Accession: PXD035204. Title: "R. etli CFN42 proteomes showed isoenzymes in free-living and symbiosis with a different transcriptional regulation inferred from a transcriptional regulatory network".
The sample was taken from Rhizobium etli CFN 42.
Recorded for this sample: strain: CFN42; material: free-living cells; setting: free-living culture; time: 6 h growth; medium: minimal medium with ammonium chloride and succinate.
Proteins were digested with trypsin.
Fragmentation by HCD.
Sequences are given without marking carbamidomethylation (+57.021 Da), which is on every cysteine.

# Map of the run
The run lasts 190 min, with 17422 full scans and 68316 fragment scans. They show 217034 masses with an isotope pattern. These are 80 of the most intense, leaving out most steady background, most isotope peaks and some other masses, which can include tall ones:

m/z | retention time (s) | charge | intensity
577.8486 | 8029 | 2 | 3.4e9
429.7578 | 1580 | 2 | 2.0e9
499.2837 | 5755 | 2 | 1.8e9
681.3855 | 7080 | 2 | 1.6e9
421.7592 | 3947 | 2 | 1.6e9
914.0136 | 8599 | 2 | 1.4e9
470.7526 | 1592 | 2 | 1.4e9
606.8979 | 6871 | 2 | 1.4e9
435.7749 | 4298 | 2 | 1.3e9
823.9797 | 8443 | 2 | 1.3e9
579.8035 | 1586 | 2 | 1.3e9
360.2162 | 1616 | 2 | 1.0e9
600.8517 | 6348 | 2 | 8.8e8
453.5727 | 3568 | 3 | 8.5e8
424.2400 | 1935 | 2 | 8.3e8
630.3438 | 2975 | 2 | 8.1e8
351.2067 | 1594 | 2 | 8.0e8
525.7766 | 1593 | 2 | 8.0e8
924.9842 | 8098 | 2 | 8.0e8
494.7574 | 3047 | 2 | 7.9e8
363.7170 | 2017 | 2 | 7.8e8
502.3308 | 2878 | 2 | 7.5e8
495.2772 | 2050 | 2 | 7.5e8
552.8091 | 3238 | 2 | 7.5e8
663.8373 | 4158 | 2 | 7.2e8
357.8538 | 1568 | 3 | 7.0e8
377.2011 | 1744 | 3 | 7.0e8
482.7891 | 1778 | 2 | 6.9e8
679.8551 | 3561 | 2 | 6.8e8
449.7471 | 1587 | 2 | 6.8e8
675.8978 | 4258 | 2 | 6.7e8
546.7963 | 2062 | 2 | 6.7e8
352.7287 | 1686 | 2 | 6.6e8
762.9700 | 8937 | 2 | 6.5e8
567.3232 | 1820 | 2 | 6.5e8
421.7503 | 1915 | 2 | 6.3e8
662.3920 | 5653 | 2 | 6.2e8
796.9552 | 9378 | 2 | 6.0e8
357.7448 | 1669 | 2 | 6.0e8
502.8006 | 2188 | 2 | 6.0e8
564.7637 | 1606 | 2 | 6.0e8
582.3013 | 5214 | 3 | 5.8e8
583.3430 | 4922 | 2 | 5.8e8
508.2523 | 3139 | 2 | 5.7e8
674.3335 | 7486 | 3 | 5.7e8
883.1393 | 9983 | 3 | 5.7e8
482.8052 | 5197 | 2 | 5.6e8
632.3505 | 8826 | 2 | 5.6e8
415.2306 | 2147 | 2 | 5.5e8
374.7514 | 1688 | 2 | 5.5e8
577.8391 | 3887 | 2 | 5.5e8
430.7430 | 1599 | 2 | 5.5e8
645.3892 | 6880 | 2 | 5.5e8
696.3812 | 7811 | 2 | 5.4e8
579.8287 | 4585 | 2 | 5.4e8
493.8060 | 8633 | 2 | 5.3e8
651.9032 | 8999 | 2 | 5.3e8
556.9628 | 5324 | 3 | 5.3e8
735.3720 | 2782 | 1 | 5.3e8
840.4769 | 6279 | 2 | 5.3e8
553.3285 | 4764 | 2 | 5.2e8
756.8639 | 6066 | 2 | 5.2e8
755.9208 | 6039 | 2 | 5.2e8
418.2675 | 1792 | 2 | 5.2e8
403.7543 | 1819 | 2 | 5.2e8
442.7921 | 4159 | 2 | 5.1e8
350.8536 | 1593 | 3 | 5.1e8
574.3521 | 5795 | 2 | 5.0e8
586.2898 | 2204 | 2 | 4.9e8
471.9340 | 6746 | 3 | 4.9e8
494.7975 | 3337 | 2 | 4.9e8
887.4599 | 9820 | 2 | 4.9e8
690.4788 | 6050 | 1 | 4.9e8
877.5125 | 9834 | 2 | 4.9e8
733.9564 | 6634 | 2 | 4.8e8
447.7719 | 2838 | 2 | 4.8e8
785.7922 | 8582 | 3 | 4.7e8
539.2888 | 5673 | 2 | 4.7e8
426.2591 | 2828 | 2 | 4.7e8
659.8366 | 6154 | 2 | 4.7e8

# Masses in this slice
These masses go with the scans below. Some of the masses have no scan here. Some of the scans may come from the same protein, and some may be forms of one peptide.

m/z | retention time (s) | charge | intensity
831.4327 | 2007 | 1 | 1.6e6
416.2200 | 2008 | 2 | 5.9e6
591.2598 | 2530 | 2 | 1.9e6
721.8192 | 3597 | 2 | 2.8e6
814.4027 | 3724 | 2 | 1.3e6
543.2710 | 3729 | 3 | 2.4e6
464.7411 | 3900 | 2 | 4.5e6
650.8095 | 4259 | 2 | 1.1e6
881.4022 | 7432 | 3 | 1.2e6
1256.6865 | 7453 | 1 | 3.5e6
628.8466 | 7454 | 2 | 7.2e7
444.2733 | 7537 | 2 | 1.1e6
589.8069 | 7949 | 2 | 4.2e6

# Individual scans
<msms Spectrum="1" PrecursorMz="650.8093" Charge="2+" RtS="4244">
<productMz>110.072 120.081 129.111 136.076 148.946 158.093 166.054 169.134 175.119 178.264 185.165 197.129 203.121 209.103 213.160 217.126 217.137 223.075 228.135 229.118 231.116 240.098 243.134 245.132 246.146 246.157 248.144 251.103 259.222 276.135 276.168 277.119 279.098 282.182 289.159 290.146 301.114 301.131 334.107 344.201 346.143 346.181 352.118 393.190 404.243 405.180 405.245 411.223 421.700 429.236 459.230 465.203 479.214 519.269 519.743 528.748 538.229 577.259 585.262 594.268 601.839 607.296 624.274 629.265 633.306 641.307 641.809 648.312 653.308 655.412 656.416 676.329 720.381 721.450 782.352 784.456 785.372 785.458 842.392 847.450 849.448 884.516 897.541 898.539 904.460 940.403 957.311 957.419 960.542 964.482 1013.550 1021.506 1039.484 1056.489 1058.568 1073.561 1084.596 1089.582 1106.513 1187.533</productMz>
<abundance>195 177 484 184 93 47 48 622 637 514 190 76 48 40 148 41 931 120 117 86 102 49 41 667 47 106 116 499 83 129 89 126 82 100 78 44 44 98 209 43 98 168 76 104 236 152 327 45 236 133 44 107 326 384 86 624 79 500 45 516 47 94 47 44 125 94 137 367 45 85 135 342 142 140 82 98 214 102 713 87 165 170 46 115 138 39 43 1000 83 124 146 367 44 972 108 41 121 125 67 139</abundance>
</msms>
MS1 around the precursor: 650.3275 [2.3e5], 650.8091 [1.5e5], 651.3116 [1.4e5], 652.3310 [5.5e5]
Call: LMVDGHEGWTR [99%]
Source protein: Beta-D-glucoside glucohydrolase (bglSf, Q2JYH3)
Peak labels:
* 110.07 = imm(H)
* 158.09 = y1-NH3
* 175.12 = y1
* 203.12 = int MV-CO
* 217.14 = a2
* 231.12 = int MV
* 245.13 = b2
* 276.17 = y2
* 344.20 = b3
* 346.14 = int MVD
* 393.19 = y6^2+
* 421.70 = y7^2+
* 459.23 = b4
* 479.21 = y8^2+
* 519.27 = y4
* 519.74 = y9-H2O^2+
* 528.75 = y9^2+
* 585.26 = y10-H2O^2+
* 594.27 = y10^2+
* 641.81 = parent-H2O^2+
* 648.31 = y5
* 653.31 = b6
* 782.35 = b7
* 785.37 = y6
* 842.39 = y7
* 957.42 = y8
* 1056.49 = y9
* 1187.53 = y10

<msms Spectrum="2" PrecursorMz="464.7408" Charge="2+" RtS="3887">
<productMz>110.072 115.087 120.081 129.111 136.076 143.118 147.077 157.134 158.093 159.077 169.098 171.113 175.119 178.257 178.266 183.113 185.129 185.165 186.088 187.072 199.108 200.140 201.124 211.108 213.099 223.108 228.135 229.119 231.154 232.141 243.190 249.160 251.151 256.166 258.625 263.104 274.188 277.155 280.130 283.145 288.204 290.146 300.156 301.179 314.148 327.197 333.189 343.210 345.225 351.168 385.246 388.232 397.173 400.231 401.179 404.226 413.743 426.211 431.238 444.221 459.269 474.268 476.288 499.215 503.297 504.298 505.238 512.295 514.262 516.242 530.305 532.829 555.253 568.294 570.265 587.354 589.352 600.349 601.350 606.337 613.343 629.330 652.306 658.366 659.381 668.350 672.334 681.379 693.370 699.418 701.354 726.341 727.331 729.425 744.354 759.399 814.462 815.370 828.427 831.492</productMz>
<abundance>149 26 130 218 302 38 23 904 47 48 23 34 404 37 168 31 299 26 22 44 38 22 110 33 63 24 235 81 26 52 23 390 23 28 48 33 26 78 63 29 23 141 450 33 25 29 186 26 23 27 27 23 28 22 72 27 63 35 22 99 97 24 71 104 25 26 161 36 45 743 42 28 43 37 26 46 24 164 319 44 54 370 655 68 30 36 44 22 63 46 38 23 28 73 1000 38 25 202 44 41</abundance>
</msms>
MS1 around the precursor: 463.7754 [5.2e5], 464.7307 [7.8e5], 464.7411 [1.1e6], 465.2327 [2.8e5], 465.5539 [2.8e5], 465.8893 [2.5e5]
Call: AIDLPEDR [98%]
Source protein: Beta-D-glucoside glucohydrolase (bglSf, Q2JYH3)
Peak labels:
* 157.13 = a2
* 158.09 = y1-NH3
* 175.12 = y1
* 185.13 = b2
* 201.12 = int ID-CO
* 229.12 = int ID
* 258.63 = y4^2+
* 290.15 = y2
* 300.16 = b3
* 401.18 = y3-H2O
* 499.22 = y4-NH3
* 516.24 = y4
* 629.33 = y5
* 726.34 = y6-H2O
* 727.33 = y6-NH3
* 744.35 = y6

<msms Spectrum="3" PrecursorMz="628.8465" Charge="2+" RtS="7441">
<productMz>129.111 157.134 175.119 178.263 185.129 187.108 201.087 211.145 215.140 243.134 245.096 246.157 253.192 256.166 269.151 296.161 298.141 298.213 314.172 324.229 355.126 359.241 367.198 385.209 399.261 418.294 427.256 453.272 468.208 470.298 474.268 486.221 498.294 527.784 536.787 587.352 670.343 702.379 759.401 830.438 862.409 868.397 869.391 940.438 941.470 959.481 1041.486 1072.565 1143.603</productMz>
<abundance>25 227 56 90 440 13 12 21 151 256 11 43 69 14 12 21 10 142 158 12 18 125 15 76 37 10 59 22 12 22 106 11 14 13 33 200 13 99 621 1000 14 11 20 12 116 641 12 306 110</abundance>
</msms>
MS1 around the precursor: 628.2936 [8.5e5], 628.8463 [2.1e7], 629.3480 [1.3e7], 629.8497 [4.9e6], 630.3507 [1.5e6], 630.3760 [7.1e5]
Call: LALEAGDIDIAR [99%]
Source protein: Dipeptide ABC transporter, substrate-binding protein (dppAch3, Q2K350)
Peak labels:
* 157.13 = a2
* 175.12 = y1
* 185.13 = b2
* 201.09 = int EA
* 215.14 = int LE-CO
* 243.13 = int LE
* 246.16 = y2
* 296.16 = int ALE-H2O
* 298.21 = b3
* 314.17 = int ALE
* 359.24 = y3
* 385.21 = int ALEA
* 399.26 = a4
* 427.26 = b4
* 470.30 = a5
* 474.27 = y4
* 498.29 = b5
* 527.78 = y10-H2O^2+
* 536.79 = y10^2+
* 587.35 = y5
* 670.34 = b7
* 702.38 = y6
* 759.40 = y7
* 830.44 = y8
* 941.47 = y9-H2O
* 959.48 = y9
* 1072.57 = y10
* 1143.60 = y11

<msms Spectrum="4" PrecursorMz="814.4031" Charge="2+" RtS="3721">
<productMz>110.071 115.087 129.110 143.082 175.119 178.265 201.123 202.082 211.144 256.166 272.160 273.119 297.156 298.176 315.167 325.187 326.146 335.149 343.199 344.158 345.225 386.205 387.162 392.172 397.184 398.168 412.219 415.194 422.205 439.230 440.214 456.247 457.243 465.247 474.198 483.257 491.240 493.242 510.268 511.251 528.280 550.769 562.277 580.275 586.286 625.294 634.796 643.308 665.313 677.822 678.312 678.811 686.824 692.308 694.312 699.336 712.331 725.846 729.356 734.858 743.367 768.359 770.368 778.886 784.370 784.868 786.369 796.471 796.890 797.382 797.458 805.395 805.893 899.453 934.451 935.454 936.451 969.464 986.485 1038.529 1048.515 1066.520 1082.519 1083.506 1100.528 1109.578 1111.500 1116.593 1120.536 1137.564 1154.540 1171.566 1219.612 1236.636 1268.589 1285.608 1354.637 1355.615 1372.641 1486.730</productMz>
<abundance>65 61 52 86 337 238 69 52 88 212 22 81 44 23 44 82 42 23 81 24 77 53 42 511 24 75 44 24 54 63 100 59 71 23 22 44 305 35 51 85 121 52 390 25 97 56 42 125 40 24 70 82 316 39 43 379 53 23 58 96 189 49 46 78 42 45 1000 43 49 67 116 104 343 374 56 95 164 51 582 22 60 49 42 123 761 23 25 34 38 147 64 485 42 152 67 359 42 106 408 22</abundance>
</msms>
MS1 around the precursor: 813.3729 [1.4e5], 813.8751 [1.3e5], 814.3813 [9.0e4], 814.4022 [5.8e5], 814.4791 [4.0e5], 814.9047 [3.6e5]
Call: AALSNANSISHAVGCR [99%]
Source protein: Beta-D-glucoside glucohydrolase (bglSf, Q2JYH3)
Peak labels:
* 110.07 = imm(H)
* 115.09 = a2
* 143.08 = b2
* 175.12 = y1
* 201.12 = int LS
* 202.08 = int SN
* 256.17 = b3
* 272.16 = int ALS
* 273.12 = int SNA
* 297.16 = int LSN-H2O
* 315.17 = int LSN
* 325.19 = b4-H2O
* 335.15 = y2
* 343.20 = b4
* 386.21 = int ALSN
* 387.16 = int SNAN
* 392.17 = y3
* 439.23 = b5-H2O
* 440.21 = b5-NH3
* 457.24 = b5
* 491.24 = y4
* 510.27 = b6-H2O
* 511.25 = b6-NH3
* 528.28 = b6
* 550.77 = y10^2+
* 562.28 = y5
* 586.29 = y11^2+
* 625.29 = b7-NH3
* 634.80 = y12-NH3^2+
* 643.31 = y12^2+
* 677.82 = y13-H2O^2+
* 678.31 = y13-NH3^2+
* 678.81 = y13-NH3^2+ isotope
* 686.82 = y13^2+
* 699.34 = y6
* 712.33 = b8-NH3
* 729.36 = b8
* 734.86 = y14-NH3^2+
* 743.37 = y14^2+
* 768.36 = y7-H2O
* 770.37 = y15-NH3^2+
* 778.89 = y15^2+
* 786.37 = y7
* 805.40 = parent-H2O^2+
* 805.89 = parent-NH3^2+
* 899.45 = y8
* 969.46 = y9-NH3
* 986.49 = y9
* 1038.53 = a11
* 1048.52 = b11-H2O
* 1066.52 = b11
* 1082.52 = y10-H2O
* 1083.51 = y10-NH3
* 1100.53 = y10
* 1109.58 = a12
* 1120.54 = b12-NH3
* 1137.56 = b12
* 1154.54 = y11-NH3
* 1171.57 = y11
* 1219.61 = b13-NH3
* 1236.64 = b13
* 1268.59 = y12-NH3
* 1285.61 = y12
* 1354.64 = y13-H2O
* 1355.62 = y13-NH3
* 1372.64 = y13

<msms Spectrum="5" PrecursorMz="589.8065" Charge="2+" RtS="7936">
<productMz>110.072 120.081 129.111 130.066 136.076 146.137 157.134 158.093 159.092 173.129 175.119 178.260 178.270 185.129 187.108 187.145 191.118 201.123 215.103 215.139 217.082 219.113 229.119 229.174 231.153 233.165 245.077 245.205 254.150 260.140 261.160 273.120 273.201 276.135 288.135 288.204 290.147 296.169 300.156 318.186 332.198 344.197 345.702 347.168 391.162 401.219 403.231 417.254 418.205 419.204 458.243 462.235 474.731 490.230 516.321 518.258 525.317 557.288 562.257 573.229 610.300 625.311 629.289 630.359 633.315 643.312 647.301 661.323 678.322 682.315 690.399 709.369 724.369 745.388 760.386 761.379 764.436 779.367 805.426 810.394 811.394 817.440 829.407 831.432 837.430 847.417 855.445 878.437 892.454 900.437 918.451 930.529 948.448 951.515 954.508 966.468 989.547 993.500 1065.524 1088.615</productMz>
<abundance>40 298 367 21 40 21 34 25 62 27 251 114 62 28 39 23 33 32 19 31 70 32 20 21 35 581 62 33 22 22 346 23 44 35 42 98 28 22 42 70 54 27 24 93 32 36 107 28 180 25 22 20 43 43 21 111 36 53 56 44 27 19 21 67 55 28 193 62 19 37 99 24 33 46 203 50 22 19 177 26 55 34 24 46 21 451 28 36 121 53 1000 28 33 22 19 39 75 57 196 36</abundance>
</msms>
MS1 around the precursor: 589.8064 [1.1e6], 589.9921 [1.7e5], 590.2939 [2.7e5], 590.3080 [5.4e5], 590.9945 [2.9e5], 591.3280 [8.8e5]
Call: LFASLEDLDR [99%]
Source protein: Hypothetical conserved protein (RHE_PB00098, Q2K224)
Peak labels:
* 120.08 = imm(F)
* 158.09 = y1-NH3
* 173.13 = int SL-CO
* 175.12 = y1
* 191.12 = int FA-CO
* 201.12 = int SL
* 217.08 = int ED-CO
* 219.11 = int FA
* 229.12 = int DL
* 233.17 = a2
* 245.08 = int ED
* 261.16 = b2
* 273.12 = y2-NH3
* 290.15 = y2
* 332.20 = b3
* 401.22 = b4-H2O
* 403.23 = y3
* 518.26 = y4
* 629.29 = y5-H2O
* 647.30 = y5
* 760.39 = y6
* 829.41 = y7-H2O
* 847.42 = y7
* 900.44 = y8-H2O
* 918.45 = y8
* 1065.52 = y9

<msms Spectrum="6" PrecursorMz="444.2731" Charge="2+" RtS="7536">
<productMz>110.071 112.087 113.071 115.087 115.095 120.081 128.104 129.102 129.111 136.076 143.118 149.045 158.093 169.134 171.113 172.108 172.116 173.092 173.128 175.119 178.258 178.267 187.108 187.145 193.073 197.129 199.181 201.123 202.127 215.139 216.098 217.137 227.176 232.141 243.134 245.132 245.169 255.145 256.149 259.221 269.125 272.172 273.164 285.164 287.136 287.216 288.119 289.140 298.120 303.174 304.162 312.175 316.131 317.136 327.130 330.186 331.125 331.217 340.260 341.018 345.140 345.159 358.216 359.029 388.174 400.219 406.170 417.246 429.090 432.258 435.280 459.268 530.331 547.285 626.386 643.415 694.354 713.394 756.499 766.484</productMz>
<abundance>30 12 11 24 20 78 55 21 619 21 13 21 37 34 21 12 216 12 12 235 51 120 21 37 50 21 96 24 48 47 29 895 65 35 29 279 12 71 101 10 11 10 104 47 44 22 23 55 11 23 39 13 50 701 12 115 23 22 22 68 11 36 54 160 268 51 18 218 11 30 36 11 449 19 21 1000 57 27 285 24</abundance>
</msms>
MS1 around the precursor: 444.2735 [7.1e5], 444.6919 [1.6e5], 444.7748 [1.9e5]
Call: MLLLLER [99%]
Source protein: Beta-D-glucoside glucohydrolase (bglSf, Q2JYH3)
Peak labels:
* 112.09 = imm(R-NH3)
* 158.09 = y1-NH3
* 175.12 = y1
* 199.18 = int LL-CO
* 215.14 = int LE-CO
* 217.14 = a2
* 227.18 = int LL
* 243.13 = int LE
* 245.13 = b2
* 287.14 = y2-NH3
* 304.16 = y2
* 340.26 = int LLL
* 358.22 = b3
* 400.22 = y3-NH3
* 417.25 = y3
* 530.33 = y4
* 626.39 = y5-NH3
* 643.42 = y5
* 756.50 = y6

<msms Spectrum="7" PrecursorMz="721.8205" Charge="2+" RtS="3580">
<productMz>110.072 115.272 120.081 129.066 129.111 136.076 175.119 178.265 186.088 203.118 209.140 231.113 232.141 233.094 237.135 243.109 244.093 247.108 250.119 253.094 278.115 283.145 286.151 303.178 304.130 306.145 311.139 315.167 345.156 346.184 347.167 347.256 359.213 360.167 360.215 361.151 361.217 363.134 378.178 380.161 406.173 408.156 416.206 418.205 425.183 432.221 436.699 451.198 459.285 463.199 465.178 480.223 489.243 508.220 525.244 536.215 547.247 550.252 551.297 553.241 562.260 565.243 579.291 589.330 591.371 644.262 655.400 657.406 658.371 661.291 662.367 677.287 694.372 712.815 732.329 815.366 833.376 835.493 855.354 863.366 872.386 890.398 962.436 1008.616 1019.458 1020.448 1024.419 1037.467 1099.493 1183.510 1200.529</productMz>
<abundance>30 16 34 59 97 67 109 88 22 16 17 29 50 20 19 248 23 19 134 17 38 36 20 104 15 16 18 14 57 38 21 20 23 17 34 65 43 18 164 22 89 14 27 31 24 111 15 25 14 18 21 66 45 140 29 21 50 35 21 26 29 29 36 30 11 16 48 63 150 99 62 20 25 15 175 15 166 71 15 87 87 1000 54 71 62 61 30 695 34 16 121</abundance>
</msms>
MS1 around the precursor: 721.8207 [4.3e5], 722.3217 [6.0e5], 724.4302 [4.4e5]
Call: GANYFGTANDEQR [99%]
Source protein: Beta-D-glucoside glucohydrolase (bglSf, Q2JYH3)
Peak labels:
* 120.08 = imm(F)
* 129.07 = b2
* 136.08 = imm(Y)
* 175.12 = y1
* 186.09 = int AN
* 243.11 = b3
* 250.12 = int NY-CO
* 278.12 = int NY
* 283.15 = int YF-CO
* 286.15 = y2-NH3
* 303.18 = y2
* 306.15 = int FGT
* 311.14 = int YF
* 378.18 = a4
* 406.17 = b4
* 425.18 = int NYF
* 432.22 = y3
* 436.70 = y8-H2O^2+
* 525.24 = a5
* 536.22 = b5-NH3
* 547.25 = y4
* 553.24 = b5
* 644.26 = y5-NH3
* 661.29 = y5
* 712.82 = parent-H2O^2+
* 732.33 = y6
* 815.37 = y7-H2O
* 833.38 = y7
* 872.39 = y8-H2O
* 890.40 = y8
* 1019.46 = y9-H2O
* 1020.45 = y9-NH3
* 1037.47 = y9
* 1183.51 = y10-NH3
* 1200.53 = y10

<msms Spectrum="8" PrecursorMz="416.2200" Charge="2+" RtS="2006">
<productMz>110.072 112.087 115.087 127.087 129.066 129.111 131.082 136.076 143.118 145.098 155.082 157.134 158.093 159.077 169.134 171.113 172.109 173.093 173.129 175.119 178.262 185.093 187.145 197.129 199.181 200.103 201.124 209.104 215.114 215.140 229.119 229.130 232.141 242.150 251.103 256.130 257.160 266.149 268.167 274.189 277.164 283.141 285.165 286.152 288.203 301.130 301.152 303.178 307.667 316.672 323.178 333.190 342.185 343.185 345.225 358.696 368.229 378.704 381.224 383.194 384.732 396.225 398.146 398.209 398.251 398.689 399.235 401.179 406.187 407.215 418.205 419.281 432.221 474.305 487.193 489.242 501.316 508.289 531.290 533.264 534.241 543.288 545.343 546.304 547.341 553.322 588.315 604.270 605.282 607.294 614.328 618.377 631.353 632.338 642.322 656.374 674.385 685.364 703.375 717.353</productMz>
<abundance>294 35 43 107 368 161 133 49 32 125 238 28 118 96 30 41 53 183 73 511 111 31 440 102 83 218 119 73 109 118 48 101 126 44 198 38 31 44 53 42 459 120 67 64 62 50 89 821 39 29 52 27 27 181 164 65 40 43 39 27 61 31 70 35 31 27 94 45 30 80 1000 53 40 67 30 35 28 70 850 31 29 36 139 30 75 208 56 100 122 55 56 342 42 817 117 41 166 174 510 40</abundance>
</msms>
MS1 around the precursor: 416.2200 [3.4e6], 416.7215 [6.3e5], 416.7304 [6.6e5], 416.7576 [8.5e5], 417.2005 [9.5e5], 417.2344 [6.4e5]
Call: GAATLDAGR [99%]
Source protein: Beta-D-glucoside glucohydrolase (bglSf, Q2JYH3)
Peak labels:
* 112.09 = imm(R-NH3)
* 129.07 = b2
* 145.10 = int AT-CO
* 155.08 = int AT-H2O
* 158.09 = y1-NH3
* 172.11 = a3
* 173.09 = int AT
* 175.12 = y1
* 187.15 = int TL-CO
* 197.13 = int TL-H2O
* 200.10 = b3
* 201.12 = int LD-CO
* 215.11 = y2-NH3
* 215.14 = int TL
* 229.12 = int LD
* 232.14 = y2
* 266.15 = y5^2+
* 283.14 = b4-H2O
* 286.15 = y3-NH3
* 301.15 = b4
* 303.18 = y3
* 307.67 = y6-H2O^2+
* 316.67 = y6^2+
* 343.19 = y7-H2O^2+
* 378.70 = y8-H2O^2+
* 396.23 = b5-H2O
* 401.18 = y4-NH3
* 407.22 = parent-H2O^2+
* 418.21 = y4
* 531.29 = y5
* 614.33 = y6-H2O
* 632.34 = y6
* 685.36 = y7-H2O
* 703.38 = y7

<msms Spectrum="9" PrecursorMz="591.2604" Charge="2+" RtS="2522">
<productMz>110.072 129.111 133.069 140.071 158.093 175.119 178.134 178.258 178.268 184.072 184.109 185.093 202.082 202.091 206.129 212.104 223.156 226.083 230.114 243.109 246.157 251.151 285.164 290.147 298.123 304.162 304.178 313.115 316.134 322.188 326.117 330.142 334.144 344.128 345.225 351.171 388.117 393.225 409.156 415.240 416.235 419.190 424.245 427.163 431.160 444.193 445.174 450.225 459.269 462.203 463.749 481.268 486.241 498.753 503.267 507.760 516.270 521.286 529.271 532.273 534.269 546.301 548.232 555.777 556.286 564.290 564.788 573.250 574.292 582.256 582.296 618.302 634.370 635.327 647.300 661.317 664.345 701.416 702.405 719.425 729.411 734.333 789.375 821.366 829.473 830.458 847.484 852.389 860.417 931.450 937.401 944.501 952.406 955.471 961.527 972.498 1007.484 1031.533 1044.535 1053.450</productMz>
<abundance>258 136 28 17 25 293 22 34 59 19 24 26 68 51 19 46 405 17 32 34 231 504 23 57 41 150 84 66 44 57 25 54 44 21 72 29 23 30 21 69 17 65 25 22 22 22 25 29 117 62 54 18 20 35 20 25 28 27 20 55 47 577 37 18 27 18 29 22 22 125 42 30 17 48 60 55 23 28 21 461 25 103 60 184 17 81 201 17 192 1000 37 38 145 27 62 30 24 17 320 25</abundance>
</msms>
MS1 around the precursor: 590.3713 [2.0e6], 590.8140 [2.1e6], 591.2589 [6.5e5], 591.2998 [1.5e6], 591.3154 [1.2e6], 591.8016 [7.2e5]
Call: QTMSSDIDER [99%]
Source protein: Beta-D-glucoside glucohydrolase (bglSf, Q2JYH3)
Peak labels:
* 158.09 = y1-NH3
* 175.12 = y1
* 212.10 = b2-H2O
* 230.11 = b2
* 304.16 = y2
* 344.13 = b3-NH3
* 419.19 = y3
* 431.16 = b4-NH3
* 532.27 = y4
* 582.26 = parent-H2O^2+
* 647.30 = y5
* 734.33 = y6
* 821.37 = y7
* 952.41 = y8
* 1053.45 = y9
Another precursor seems to contribute: HLAAQIEEDR (2+, m/z 591.30): b2 251.15, y2 290.15, b3 322.19, b4 393.23, b5 521.29, y4 548.23, b6 634.37, y5 661.32, y6 789.38, y7 860.42, y8 931.45, b9 1007.48, y9 1044.54

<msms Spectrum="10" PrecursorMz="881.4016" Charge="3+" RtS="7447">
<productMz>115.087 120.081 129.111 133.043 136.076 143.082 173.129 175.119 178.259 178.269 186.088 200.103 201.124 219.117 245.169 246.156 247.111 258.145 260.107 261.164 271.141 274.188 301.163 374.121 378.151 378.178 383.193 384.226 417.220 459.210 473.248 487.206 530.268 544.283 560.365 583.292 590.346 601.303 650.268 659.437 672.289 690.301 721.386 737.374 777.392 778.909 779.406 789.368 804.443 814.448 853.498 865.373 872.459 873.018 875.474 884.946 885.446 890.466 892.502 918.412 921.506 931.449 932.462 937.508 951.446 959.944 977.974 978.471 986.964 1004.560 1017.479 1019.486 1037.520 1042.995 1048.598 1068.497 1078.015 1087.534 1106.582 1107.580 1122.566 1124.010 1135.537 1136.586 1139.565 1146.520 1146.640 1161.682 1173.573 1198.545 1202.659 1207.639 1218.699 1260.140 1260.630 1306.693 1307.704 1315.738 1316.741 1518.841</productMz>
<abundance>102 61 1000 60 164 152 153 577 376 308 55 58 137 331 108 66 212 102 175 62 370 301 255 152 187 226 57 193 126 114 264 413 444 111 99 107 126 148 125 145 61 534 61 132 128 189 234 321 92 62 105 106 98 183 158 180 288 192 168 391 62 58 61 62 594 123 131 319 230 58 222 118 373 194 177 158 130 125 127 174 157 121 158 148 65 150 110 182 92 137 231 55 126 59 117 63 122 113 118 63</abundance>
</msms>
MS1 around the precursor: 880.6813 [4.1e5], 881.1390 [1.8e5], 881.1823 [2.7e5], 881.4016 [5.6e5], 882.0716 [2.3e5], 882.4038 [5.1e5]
Call: M(+15.99)VMQYAPEESGEHVFGMTNAGLAR isolated at M+1 [80%]; or MVM(+15.99)QYAPEESGEHVFGMTNAGLAR isolated at M+1 [10%]
Source protein: Beta-D-glucoside glucohydrolase (bglSf, Q2JYH3)
Peak labels under the best match:
* 120.08 = imm(F)
* 136.08 = imm(Y)
* 175.12 = y1
* 219.12 = a2
* 246.16 = y2
* 247.11 = b2
* 378.15 = b3
* 417.22 = y8^2+
* 951.45 = y18^2+
* 986.96 = y19^2+
* 1037.52 = y10
* 1068.50 = y20^2+
* 1124.01 = y21-NH3^2+
* 1136.59 = y11

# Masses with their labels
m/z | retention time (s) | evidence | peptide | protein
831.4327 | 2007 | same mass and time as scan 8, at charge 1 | GAATLDAGR | bglSf
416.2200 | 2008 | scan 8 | GAATLDAGR | bglSf
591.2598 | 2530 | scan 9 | QTMSSDIDER | bglSf
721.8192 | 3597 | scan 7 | GANYFGTANDEQR | bglSf
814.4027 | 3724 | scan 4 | AALSNANSISHAVGCR | bglSf
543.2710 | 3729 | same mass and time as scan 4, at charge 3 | AALSNANSISHAVGCR | bglSf
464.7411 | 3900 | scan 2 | AIDLPEDR | bglSf
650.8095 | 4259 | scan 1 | LMVDGHEGWTR | bglSf
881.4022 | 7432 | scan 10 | M(+15.99)VMQYAPEESGEHVFGMTNAGLAR isolated at M+1 (site uncertain) | bglSf
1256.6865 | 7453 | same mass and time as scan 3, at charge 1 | LALEAGDIDIAR | dppAch3
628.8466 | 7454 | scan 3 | LALEAGDIDIAR | dppAch3
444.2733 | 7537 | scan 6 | MLLLLER | bglSf
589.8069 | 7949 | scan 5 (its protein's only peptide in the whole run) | LFASLEDLDR | Hypothetical conserved protein (Q2K224) (rests on one peptide)

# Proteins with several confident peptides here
- Scans 1, 2, 4, 6, 7, 8, 9 and 10: 8 peptides of Beta-D-glucoside glucohydrolase (bglSf, Q2JYH3). These scans cover residues 155-164, 273-279, 293-300, 364-379, 435-458 and 465-497 of its 821 residues.